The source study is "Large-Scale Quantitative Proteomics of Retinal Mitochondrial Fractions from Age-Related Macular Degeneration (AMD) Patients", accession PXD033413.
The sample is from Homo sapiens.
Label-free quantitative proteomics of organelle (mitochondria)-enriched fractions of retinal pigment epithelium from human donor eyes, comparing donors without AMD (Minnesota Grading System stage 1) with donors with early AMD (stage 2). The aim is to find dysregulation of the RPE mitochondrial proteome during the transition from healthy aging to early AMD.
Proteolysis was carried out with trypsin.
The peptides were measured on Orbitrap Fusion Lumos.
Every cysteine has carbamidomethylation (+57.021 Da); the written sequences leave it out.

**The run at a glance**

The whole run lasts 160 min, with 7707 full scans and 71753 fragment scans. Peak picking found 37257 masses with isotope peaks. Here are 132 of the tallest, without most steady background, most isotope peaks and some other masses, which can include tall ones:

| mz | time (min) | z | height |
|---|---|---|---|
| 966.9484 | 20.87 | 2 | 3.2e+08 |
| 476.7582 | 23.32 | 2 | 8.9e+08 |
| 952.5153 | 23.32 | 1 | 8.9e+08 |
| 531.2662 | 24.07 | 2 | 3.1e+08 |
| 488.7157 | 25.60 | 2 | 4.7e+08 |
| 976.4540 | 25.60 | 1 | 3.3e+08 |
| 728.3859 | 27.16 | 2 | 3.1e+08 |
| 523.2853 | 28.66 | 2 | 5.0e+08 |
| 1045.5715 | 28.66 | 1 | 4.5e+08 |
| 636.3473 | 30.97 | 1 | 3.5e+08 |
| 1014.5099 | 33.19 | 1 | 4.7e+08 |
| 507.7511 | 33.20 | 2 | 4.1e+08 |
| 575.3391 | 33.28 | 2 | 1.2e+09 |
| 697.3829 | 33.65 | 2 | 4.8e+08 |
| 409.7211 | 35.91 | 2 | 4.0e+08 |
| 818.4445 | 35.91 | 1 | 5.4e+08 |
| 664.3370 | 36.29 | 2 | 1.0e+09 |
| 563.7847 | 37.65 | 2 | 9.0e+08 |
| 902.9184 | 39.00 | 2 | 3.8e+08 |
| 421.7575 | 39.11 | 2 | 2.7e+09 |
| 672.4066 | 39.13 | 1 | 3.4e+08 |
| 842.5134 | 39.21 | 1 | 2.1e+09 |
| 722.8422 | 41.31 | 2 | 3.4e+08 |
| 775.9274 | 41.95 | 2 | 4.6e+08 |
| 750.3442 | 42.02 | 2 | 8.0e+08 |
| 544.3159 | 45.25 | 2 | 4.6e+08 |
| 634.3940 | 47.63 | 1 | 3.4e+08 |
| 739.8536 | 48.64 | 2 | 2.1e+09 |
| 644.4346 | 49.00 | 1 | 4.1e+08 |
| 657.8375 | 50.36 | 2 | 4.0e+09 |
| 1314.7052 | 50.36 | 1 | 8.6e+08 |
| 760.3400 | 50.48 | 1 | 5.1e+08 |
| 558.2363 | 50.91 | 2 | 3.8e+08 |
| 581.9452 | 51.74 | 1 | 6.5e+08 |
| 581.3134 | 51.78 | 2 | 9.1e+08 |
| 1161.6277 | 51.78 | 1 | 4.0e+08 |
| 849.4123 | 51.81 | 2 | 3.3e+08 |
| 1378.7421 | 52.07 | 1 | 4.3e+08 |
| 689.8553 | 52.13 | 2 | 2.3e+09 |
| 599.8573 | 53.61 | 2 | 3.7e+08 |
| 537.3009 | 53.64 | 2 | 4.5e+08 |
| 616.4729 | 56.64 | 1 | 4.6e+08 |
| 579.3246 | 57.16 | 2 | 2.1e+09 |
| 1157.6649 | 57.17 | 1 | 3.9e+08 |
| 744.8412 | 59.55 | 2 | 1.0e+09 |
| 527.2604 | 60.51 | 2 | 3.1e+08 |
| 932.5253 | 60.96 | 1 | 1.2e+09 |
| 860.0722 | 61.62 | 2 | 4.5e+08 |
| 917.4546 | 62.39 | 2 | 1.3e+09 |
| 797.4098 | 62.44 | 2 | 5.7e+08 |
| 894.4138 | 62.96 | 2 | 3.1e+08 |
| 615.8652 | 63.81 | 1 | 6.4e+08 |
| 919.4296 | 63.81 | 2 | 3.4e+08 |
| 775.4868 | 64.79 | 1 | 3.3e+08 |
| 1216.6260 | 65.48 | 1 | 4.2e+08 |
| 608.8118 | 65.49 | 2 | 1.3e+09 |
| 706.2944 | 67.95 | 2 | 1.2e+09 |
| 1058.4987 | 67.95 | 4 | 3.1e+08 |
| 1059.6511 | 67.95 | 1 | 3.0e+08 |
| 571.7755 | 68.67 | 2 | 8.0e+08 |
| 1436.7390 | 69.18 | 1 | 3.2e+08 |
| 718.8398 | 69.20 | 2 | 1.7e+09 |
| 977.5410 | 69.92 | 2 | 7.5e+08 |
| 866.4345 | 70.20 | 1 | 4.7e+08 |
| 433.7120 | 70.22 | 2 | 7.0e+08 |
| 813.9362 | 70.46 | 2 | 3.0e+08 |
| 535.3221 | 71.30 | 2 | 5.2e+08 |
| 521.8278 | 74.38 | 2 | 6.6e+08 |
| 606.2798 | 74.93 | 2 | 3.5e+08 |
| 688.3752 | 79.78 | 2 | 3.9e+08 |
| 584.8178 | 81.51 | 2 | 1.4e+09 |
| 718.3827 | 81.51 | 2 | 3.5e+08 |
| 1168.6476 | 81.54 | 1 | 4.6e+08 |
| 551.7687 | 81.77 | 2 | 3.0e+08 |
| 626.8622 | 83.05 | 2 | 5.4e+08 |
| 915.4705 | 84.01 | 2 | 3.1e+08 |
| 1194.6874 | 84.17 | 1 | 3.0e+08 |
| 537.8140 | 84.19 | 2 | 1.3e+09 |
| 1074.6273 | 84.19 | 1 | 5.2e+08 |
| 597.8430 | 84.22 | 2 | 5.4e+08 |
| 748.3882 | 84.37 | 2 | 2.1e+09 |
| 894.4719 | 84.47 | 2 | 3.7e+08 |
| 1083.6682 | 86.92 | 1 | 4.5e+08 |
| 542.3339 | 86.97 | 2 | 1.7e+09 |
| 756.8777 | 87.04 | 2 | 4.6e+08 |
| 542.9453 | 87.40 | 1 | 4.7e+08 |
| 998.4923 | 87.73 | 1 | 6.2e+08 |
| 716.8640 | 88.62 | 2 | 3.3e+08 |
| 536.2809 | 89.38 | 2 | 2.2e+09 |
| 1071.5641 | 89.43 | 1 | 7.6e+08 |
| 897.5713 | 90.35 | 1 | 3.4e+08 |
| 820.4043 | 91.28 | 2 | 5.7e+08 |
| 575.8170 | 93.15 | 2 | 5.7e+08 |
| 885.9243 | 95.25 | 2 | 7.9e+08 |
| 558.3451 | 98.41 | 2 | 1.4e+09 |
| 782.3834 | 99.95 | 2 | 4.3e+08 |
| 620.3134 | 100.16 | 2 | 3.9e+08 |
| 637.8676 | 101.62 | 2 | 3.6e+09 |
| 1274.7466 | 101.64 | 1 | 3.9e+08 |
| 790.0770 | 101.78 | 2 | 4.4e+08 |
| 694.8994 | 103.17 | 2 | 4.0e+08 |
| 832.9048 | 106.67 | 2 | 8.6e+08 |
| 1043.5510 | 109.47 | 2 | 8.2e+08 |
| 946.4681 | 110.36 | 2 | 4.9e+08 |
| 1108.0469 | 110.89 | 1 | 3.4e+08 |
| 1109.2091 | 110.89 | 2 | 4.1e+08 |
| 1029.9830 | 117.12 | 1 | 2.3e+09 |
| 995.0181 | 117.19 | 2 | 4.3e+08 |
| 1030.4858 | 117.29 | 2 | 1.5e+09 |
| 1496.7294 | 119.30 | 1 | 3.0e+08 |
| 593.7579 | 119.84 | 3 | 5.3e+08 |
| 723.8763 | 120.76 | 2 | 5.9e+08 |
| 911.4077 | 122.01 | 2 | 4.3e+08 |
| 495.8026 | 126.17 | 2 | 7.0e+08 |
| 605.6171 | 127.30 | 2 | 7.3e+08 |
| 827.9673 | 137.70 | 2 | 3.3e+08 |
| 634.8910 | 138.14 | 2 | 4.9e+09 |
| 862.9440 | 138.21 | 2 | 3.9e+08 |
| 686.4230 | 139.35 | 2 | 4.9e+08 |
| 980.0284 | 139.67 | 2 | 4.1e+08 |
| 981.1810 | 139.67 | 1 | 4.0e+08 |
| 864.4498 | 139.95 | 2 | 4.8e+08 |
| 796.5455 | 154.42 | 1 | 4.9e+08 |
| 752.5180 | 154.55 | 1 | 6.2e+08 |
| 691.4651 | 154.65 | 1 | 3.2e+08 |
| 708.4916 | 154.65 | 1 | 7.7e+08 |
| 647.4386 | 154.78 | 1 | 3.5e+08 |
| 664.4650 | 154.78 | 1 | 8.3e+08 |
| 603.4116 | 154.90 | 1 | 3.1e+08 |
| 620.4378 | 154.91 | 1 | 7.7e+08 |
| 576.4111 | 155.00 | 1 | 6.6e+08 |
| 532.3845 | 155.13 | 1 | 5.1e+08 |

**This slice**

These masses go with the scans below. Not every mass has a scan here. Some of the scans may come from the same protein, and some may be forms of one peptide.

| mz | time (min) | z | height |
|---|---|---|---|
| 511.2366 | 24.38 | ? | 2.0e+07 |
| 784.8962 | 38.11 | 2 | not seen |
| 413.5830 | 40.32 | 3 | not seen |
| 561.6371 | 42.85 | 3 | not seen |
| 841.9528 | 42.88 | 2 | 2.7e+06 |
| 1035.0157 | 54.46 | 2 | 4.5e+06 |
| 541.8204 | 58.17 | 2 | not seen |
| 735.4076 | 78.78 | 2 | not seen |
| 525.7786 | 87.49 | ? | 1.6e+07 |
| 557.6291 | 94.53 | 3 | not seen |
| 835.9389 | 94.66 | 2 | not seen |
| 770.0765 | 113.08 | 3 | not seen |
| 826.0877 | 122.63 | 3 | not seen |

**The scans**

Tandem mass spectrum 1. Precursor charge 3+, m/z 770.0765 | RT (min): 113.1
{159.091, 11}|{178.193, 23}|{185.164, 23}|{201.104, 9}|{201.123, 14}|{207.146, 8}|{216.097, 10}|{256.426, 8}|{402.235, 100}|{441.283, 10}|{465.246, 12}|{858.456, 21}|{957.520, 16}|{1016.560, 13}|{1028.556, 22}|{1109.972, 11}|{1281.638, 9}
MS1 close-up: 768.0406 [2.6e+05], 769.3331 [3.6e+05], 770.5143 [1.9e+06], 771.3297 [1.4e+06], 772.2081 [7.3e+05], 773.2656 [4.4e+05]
Top hit: EVVHIGPGINTYAVDDLLPGTK
Confidence: fairly confident
Marked peaks:
a2	201.12
internal-NT	216.10
y4	402.24
b4	465.25
y8	858.46
y9	957.52
b10	1016.56
y10	1028.56

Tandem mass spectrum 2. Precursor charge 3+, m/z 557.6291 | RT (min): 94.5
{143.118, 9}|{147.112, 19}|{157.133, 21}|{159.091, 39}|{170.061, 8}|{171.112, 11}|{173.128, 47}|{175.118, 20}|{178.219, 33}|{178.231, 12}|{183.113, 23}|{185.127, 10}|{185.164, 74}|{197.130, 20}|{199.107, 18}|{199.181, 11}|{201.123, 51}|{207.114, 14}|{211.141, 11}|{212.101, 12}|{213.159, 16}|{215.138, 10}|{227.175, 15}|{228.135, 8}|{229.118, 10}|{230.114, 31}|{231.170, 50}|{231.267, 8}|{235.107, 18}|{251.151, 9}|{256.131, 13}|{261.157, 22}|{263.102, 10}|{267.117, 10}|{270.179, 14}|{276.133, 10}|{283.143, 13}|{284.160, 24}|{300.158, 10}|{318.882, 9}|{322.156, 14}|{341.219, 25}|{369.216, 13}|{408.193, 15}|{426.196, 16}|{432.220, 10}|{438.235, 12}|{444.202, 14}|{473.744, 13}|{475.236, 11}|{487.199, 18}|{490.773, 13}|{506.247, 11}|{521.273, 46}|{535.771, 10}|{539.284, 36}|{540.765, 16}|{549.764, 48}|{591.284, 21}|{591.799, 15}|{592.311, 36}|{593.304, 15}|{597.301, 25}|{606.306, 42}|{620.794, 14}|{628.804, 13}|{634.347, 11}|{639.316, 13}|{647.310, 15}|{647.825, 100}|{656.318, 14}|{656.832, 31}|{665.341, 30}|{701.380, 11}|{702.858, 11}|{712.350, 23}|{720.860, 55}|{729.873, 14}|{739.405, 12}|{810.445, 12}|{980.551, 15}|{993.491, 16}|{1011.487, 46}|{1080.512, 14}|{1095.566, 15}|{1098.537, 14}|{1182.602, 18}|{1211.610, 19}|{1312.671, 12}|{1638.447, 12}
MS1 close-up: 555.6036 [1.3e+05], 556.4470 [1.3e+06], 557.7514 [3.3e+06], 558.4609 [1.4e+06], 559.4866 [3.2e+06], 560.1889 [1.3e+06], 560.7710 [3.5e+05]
Top hit: FDDHKGPTISLTQIV
Confidence: fairly confident
Marked peaks:
y2-H2O	213.16
y2	231.17
a2	235.11
internal-GPT	256.13
b2	263.10
y3-H2O	341.22
internal-GPTI	369.22
b9^2	506.25
b10-H2O^2	540.77
b10^2	549.76
b11-H2O^2	597.30
b11^2	606.31
b12-H2O^2	647.83
b12^2	656.83
b13-NH3^2	712.35
b13^2	720.86
b9	1011.49
b10-H2O	1080.51
b11	1211.61

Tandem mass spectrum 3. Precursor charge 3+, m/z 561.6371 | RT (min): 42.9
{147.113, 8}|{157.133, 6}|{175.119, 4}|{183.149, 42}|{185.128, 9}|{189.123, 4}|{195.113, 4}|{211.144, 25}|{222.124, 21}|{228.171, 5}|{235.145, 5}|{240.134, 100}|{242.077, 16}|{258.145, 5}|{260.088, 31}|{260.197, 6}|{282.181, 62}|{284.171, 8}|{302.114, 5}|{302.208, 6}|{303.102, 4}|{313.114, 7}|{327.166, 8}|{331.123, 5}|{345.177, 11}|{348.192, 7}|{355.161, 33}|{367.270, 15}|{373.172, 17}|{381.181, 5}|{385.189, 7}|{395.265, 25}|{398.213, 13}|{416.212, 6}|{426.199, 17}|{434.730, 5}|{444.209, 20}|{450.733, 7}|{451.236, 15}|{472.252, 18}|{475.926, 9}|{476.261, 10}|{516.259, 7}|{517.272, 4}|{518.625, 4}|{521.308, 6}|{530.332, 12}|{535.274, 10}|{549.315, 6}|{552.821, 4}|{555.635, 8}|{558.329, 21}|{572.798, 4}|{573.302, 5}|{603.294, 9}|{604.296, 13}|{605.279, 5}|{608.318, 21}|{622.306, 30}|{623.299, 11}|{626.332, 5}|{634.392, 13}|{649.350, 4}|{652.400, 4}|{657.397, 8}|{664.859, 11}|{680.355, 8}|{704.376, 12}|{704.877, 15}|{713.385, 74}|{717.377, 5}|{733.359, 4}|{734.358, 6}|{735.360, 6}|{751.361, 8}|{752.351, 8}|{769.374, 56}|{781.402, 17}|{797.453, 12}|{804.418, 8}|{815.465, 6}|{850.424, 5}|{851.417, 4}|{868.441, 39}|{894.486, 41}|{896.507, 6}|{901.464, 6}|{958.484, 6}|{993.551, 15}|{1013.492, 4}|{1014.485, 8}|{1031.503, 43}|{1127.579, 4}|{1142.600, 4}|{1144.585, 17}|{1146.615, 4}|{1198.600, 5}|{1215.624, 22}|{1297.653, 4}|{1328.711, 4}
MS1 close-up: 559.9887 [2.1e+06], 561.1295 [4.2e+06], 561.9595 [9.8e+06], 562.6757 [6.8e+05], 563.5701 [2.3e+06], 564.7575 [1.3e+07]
Top hit: EKPLALYVFSHNHK
Confidence: confident
Marked peaks:
y1	147.11
internal-LA-CO	157.13
internal-PL-CO	183.15
internal-LA	185.13
internal-PL	211.14
b2-H2O	240.13
b2	258.15
internal-PLA	282.18
y2	284.17
internal-ALY	348.19
y6^2	385.19
internal-PLAL	395.27
y3	398.21
y7^2	434.73
y12^3	475.93
y12^3+i	476.26
y8^2	516.26
y13^3	518.63
b5-H2O	521.31
y4	535.27
prec-H2O^3	555.64
internal-PLALY	558.33
y9^2	572.80
y5-H2O	604.30
y5-NH3	605.28
y10^2	608.32
y5	622.31
b6-H2O	634.39
b6	652.40
internal-PLALYV	657.40
y11^2	664.86
y12-H2O^2	704.38
y12-NH3^2	704.88
y12^2	713.39
y6-H2O	751.36
y6-NH3	752.35
y6	769.37
b7-H2O	797.45
b7	815.47
y7-H2O	850.42
y7-NH3	851.42
y7	868.44
y8-H2O	1013.49
y8-NH3	1014.49
y8	1031.50
y9	1144.59
y10-NH3	1198.60
y10	1215.62
y11	1328.71

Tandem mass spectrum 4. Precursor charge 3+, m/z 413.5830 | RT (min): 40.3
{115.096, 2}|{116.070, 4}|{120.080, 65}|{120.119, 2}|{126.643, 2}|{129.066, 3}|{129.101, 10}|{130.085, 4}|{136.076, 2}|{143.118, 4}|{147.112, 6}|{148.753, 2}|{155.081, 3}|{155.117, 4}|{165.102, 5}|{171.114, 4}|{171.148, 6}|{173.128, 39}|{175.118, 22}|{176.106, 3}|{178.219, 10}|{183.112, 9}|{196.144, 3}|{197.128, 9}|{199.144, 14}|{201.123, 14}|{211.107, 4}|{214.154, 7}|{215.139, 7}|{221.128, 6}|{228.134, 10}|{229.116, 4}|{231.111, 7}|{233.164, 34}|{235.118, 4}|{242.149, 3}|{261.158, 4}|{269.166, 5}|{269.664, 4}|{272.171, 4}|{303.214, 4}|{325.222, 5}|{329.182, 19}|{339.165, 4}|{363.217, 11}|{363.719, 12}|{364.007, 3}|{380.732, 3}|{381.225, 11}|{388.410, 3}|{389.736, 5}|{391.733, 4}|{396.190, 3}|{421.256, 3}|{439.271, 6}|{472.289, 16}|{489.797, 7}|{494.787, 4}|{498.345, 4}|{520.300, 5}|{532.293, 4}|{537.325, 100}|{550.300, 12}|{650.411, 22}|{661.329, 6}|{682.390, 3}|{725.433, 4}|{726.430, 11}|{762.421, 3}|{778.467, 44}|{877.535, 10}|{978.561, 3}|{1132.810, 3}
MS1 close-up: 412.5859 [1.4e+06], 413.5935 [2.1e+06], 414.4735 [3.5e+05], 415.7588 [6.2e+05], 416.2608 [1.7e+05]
Top hit: LFTVQIPHKR
Confidence: confident
Marked peaks:
imm(F)	120.08
internal-TV-CO	173.13
y1	175.12
internal-TV-H2O	183.11
internal-TV	201.12
internal-QI-CO	214.15
internal-VQ	228.13
a2	233.16
internal-PH	235.12
internal-QI	242.15
b2	261.16
y4^2	269.17
y2	303.21
internal-TVQ	329.18
y6-NH3^2	381.23
y6^2	389.74
y7^2	439.27
y8^2	489.80
y4-NH3	520.30
y4	537.33
y5	650.41
y6	778.47
y7	877.54

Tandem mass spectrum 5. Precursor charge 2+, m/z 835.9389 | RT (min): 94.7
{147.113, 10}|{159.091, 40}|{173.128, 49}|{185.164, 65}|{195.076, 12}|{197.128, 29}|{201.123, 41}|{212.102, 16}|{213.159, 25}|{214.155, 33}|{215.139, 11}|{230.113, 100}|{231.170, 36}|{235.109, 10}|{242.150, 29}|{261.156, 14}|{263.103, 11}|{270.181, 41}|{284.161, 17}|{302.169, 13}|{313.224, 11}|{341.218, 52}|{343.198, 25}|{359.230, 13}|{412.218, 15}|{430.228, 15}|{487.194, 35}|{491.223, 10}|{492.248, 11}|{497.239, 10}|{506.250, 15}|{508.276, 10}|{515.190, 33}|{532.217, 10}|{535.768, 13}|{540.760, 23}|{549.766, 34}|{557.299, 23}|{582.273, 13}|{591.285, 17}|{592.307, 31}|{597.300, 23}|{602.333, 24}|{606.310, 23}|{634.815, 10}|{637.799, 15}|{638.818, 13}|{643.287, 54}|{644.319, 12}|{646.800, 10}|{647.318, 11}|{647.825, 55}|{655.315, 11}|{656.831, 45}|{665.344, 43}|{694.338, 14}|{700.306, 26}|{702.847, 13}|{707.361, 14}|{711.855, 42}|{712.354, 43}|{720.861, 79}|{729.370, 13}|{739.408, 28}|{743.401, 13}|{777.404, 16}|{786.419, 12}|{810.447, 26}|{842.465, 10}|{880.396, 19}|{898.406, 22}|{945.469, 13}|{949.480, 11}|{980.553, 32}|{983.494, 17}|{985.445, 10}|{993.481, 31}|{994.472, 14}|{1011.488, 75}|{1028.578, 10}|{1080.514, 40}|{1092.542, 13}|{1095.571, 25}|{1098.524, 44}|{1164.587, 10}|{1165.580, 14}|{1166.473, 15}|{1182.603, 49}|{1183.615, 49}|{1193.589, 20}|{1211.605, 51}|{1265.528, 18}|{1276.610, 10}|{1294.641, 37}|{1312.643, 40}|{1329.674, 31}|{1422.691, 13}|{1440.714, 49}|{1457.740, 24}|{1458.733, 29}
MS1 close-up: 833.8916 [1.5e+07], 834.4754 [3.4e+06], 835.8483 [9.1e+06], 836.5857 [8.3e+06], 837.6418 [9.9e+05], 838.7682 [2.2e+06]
The same neutral mass as scan 2, at another charge and at about the same time. Recurring here: scan 2's b9, b9^2, b10^2, b11, b11^2, b12^2, b13^2 and y2.
Top hit: FDDHKGPTISLTQIV
Confidence: confident
Marked peaks:
internal-IS-CO	173.13
internal-TI-H2O	197.13
internal-IS	201.12
internal-TQ-H2O	212.10
y2-H2O	213.16
internal-QI-CO	214.16
internal-TI	215.14
internal-TQ	230.11
y2	231.17
a2	235.11
internal-QI	242.15
b2	263.10
internal-TIS-H2O	284.16
internal-TIS	302.17
y3-H2O	341.22
internal-LTQ	343.20
y3	359.23
internal-SLTQ	430.23
a4	487.19
b9-H2O^2	497.24
b9^2	506.25
b4	515.19
b10-H2O^2	540.76
b10^2	549.77
b11-H2O^2	597.30
b11^2	606.31
b5	643.29
b12-H2O^2	647.83
b12^2	656.83
b6	700.31
b13-H2O^2	711.86
b13-NH3^2	712.35
b13^2	720.86
b14^2	777.40
b8-H2O	880.40
b8	898.41
a9	983.49
b9-H2O	993.48
b9-NH3	994.47
b9	1011.49
b10-H2O	1080.51
b10	1098.52
a11	1183.62
b11-H2O	1193.59
b11	1211.61
b12-H2O	1294.64
b12	1312.64
b13	1440.71

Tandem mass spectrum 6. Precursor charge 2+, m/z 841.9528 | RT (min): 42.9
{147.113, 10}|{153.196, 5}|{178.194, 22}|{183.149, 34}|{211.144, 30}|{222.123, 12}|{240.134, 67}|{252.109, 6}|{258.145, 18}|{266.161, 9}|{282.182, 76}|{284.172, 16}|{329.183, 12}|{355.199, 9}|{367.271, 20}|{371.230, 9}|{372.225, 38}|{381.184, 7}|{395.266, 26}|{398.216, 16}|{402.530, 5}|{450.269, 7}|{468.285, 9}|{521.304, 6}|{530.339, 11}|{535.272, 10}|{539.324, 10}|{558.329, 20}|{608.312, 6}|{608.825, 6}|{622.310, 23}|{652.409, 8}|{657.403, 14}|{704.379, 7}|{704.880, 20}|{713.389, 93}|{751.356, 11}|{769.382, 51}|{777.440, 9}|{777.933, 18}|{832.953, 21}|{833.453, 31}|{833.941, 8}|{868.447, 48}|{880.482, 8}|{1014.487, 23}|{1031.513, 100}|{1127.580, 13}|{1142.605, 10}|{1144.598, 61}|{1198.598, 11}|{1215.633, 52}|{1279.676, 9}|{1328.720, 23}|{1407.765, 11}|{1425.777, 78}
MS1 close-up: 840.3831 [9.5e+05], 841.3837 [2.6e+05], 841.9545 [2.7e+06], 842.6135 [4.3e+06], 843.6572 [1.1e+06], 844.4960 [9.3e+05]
The same neutral mass as scan 3, in a different charge state and at about the same time. Shared peaks include that scan's y6, y7, y8, y9, y10, y10^2, y11 and y12^2.
Top hit: EKPLALYVFSHNHK
Confidence: confident
Marked peaks:
y1	147.11
internal-PL-CO	183.15
internal-PL	211.14
b2-H2O	240.13
internal-HN	252.11
b2	258.15
y2-H2O	266.16
internal-PLA	282.18
y2	284.17
b3	355.20
y3-NH3	381.18
internal-PLAL	395.27
y3	398.22
b4-H2O	450.27
b4	468.29
b5-H2O	521.30
y4	535.27
b5	539.32
internal-PLALY	558.33
y10^2	608.31
y5	622.31
b6	652.41
internal-PLALYV	657.40
y12-H2O^2	704.38
y12-NH3^2	704.88
y12^2	713.39
y6-H2O	751.36
y6	769.38
y13^2	777.44
prec-H2O^2	832.95
prec-NH3^2	833.45
y7	868.45
y8-NH3	1014.49
y8	1031.51
y9-NH3	1127.58
y9	1144.60
y10-NH3	1198.60
y10	1215.63
y11	1328.72
y12-H2O	1407.77
y12	1425.78

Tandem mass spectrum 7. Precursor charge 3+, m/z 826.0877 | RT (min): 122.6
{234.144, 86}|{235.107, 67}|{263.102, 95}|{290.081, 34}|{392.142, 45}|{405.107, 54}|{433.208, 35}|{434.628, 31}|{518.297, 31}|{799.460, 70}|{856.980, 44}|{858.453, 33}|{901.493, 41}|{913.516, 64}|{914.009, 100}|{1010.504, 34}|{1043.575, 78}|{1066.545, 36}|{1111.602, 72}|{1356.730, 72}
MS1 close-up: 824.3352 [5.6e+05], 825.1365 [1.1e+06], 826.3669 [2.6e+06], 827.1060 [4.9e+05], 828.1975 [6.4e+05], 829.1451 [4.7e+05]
Top hit: FDECVLDKLGWVRPDLGELSK
Confidence: fairly confident
Marked peaks:
y2	234.14
a2	235.11
b2	263.10
internal-EC	290.08
b3	392.14
internal-DEC	405.11
y14^2	799.46
y15^2	856.98
y8	858.45
y16^2	913.52
y16^2+i	914.01
y12	1356.73

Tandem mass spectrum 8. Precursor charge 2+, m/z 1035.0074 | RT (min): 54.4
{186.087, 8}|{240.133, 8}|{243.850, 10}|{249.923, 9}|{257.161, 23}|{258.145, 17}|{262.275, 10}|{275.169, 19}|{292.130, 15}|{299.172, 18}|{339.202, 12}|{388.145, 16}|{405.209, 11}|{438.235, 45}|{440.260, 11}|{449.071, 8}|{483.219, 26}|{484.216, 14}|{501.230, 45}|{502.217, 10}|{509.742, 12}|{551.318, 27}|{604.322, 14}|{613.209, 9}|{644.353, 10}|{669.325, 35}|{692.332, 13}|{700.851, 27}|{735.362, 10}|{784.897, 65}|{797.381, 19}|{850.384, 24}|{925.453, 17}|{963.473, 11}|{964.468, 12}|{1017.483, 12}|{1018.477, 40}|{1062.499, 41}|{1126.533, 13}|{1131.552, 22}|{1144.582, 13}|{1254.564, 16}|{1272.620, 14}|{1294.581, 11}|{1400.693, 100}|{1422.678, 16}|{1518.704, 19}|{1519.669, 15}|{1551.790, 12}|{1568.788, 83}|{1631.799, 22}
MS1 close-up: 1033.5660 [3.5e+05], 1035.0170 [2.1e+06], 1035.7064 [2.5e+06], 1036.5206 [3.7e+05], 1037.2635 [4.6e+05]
Top hit: LGQSDPAPLQHQMDIYQK
Confidence: confident
Marked peaks:
internal-GQ	186.09
y2-H2O	257.16
y2-NH3	258.15
y2	275.17
internal-YQ	292.13
b3	299.17
internal-PLQ	339.20
internal-GQSD	388.15
internal-IYQ	405.21
y3	438.24
b5-H2O	483.22
b5	501.23
y4	551.32
internal-PLQHQ	604.32
internal-PAPLQH	644.35
b7	669.33
y11-NH3^2	692.33
y11^2	700.85
internal-PLQHQM	735.36
y13^2	784.90
y6	797.38
y7	925.45
y8	1062.50
b11	1144.58
b12	1272.62
y11	1400.69
b14	1518.70
y13-NH3	1551.79
y13	1568.79
b15	1631.80

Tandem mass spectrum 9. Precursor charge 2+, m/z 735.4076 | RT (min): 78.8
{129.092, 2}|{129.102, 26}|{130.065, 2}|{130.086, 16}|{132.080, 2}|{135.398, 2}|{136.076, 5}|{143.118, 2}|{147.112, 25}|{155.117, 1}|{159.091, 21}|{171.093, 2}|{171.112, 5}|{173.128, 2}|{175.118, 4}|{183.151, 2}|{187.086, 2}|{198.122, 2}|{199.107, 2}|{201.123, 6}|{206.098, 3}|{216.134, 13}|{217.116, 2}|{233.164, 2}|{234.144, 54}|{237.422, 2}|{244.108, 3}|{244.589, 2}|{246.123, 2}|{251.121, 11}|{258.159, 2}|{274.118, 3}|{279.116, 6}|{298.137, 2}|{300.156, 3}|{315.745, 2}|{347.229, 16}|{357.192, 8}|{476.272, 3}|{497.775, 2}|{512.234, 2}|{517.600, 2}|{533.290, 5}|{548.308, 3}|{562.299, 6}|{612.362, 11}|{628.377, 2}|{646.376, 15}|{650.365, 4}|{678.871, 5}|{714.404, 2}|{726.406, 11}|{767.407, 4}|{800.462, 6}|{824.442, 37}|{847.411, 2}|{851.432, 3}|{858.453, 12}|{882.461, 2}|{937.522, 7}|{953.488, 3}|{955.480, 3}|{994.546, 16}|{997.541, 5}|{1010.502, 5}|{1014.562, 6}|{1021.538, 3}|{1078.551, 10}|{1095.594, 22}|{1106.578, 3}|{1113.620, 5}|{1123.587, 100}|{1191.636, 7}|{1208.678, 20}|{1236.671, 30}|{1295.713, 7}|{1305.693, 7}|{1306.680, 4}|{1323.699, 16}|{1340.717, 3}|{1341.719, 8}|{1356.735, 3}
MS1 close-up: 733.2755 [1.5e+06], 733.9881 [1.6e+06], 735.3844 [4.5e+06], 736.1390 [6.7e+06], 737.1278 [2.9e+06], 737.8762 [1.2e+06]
Against scan 7, this peptide measures about 1006.44 Da lighter. Shared peaks include that scan's y2, y8 and y12.
Top hit: LGWVRPDLGELSK
Confidence: confident
Marked peaks:
y1-H2O	129.10
y1-NH3	130.09
a2	143.12
y1	147.11
imm(W)	159.09
b2	171.11
internal-LS-CO	173.13
internal-LS	201.12
y2-H2O	216.13
y2-NH3	217.12
y2	234.14
internal-GW	244.11
internal-LGE	300.16
y3	347.23
b3	357.19
y4	476.27
b9^2	497.78
internal-PDLGE	512.23
y5	533.29
y10-H2O^2	548.31
b10^2	562.30
b5	612.36
y6	646.38
y12^2	678.87
prec-H2O^2	726.41
b7	824.44
y8	858.45
b8	937.52
b9	994.55
y9-NH3	997.54
y9	1014.56
a10	1095.59
y10	1113.62
b10	1123.59
a11	1208.68
b11	1236.67
a12	1295.71
b12-H2O	1305.69
b12-NH3	1306.68
b12	1323.70
y12	1356.74

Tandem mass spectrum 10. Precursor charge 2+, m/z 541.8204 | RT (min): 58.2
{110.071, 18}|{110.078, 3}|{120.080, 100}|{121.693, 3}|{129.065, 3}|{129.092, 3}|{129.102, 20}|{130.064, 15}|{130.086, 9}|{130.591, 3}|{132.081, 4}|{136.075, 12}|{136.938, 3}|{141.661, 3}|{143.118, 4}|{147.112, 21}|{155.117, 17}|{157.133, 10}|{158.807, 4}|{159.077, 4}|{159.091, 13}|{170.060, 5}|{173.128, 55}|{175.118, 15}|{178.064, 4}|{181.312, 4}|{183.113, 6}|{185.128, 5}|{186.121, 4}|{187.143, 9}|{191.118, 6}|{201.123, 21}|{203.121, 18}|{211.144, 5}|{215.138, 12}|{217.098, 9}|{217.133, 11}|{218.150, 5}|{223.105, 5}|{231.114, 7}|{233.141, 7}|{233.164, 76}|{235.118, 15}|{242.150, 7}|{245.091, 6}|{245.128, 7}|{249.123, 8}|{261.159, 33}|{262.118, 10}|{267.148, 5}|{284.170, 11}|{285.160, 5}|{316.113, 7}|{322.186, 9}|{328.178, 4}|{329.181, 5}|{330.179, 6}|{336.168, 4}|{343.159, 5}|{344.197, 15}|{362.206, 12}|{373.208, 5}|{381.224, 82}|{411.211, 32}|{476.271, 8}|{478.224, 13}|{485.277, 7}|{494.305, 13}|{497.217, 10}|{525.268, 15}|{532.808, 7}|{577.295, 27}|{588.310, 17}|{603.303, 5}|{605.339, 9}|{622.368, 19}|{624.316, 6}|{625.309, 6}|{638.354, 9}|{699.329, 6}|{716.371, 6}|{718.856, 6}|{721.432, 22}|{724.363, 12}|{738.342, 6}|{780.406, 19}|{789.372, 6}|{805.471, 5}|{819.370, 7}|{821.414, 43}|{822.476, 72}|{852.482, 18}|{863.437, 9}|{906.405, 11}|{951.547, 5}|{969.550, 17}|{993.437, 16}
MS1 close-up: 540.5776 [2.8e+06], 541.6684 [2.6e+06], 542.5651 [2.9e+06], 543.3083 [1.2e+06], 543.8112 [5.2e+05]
Compared with scan 4, the neutral mass is about 156.10 Da lighter. The peaks in common include scan 4's b2. Moved by the same mass: that scan's y2 to 147.11 (y1 here), y4 to 381.22 (y3 here), y5 to 494.31 (y4 here), y6 to 622.37 (y5 here), y7 to 721.43 (y6 here).
Top hit: LFTVQIPHK
Confidence: confident
Marked peaks:
imm(H)	110.07
imm(F)	120.08
y1-H2O	129.10
y1-NH3	130.09
y1	147.11
internal-TV-CO	173.13
internal-TV-H2O	183.11
internal-TV	201.12
internal-IP	211.14
a2	233.16
internal-PH	235.12
internal-QI	242.15
internal-FT	249.12
b2	261.16
y2-NH3	267.15
y2	284.17
internal-TVQ	329.18
b3-H2O	344.20
b3	362.21
y3	381.22
y8-H2O^2	476.27
y8^2	485.28
y4	494.31
prec-H2O^2	532.81
y5-NH3	605.34
y5	622.37
y6	721.43
y7	822.48
y8-H2O	951.55
y8	969.55
Probably co-isolated: FNPFVTSDR (2+, m/z 541.77): y1 175.12, b2 262.12, y4 478.22, y5 577.30, y6 724.36, y7 821.41

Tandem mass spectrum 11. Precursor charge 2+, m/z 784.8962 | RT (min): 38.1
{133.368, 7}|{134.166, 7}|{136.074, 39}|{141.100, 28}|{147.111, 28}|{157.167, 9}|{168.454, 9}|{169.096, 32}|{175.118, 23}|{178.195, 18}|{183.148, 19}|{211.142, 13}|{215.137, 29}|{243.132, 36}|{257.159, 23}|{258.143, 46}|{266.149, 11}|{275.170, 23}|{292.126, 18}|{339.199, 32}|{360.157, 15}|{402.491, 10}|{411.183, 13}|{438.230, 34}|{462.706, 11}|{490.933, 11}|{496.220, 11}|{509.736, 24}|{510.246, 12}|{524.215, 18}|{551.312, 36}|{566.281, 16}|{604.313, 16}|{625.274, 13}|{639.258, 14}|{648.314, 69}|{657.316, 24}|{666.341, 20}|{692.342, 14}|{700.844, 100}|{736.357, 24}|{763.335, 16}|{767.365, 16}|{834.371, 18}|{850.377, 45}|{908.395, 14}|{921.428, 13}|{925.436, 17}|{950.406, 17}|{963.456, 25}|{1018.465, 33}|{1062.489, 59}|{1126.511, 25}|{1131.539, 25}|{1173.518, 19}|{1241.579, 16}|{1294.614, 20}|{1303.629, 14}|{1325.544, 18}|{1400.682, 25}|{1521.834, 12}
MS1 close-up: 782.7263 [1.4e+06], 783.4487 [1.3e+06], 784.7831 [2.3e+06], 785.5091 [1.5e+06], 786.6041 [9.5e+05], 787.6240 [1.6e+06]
Against scan 8, this peptide measures about 500.22 Da lighter. Recurring here: that scan's y2, y3, y4, y7, y8, y11 and y11^2. Shifted by that mass: that scan's b14 to 1018.47 (b9 here).
Top hit: PAPLQHQMDIYQK
Confidence: confident
Marked peaks:
imm(Y)	136.07
a2	141.10
y1	147.11
b2	169.10
internal-PL-CO	183.15
internal-PL	211.14
y2-H2O	257.16
y2-NH3	258.14
b3	266.15
y2	275.17
internal-YQ	292.13
internal-PLQ	339.20
internal-MDI	360.16
y3	438.23
b9^2	509.74
y4	551.31
b10^2	566.28
internal-PLQHQ	604.31
y5	666.34
y11-NH3^2	692.34
y11^2	700.84
y12^2	736.36
y7-NH3	908.40
y7	925.44
b9	1018.47
y8	1062.49
b10	1131.54
y9-NH3	1173.52
b11	1294.61
y10	1303.63
y11	1400.68

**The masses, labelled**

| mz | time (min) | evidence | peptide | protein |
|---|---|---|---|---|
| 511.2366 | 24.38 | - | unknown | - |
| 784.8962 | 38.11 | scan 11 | PAPLQHQMDIYQK | TKT |
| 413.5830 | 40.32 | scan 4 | LFTVQIPHKR | PREB |
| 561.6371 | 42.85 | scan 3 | EKPLALYVFSHNHK | ALDH3A2 |
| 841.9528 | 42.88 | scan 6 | EKPLALYVFSHNHK | ALDH3A2 |
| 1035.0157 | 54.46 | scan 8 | LGQSDPAPLQHQMDIYQK | TKT |
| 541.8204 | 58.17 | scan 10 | LFTVQIPHK | PREB |
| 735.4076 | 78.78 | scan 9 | LGWVRPDLGELSK | NDUFA8 |
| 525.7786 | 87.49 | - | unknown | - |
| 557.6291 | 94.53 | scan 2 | FDDHKGPTISLTQIV | ATP6AP1 |
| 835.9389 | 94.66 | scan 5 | FDDHKGPTISLTQIV | ATP6AP1 |
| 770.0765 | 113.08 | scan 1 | EVVHIGPGINTYAVDDLLPGTK | LRIT2 |
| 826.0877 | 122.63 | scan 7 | FDECVLDKLGWVRPDLGELSK | NDUFA8 |

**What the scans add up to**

- Scans 4 and 10: 2 peptides of Guanine nucleotide-exchange factor SEC12 (PREB, Q9HCU5). These scans cover residues 264-273 of its 417 residues.
- Scans 7 and 9: 2 peptides of NADH dehydrogenase [ubiquinone] 1 alpha subcomplex subunit 8 (NDUFA8, P51970). These scans cover residues 107-127 of its 172 residues.
- Scans 8 and 11: 2 peptides of Transketolase (TKT, P29401). These scans cover residues 187-204 of its 623 residues.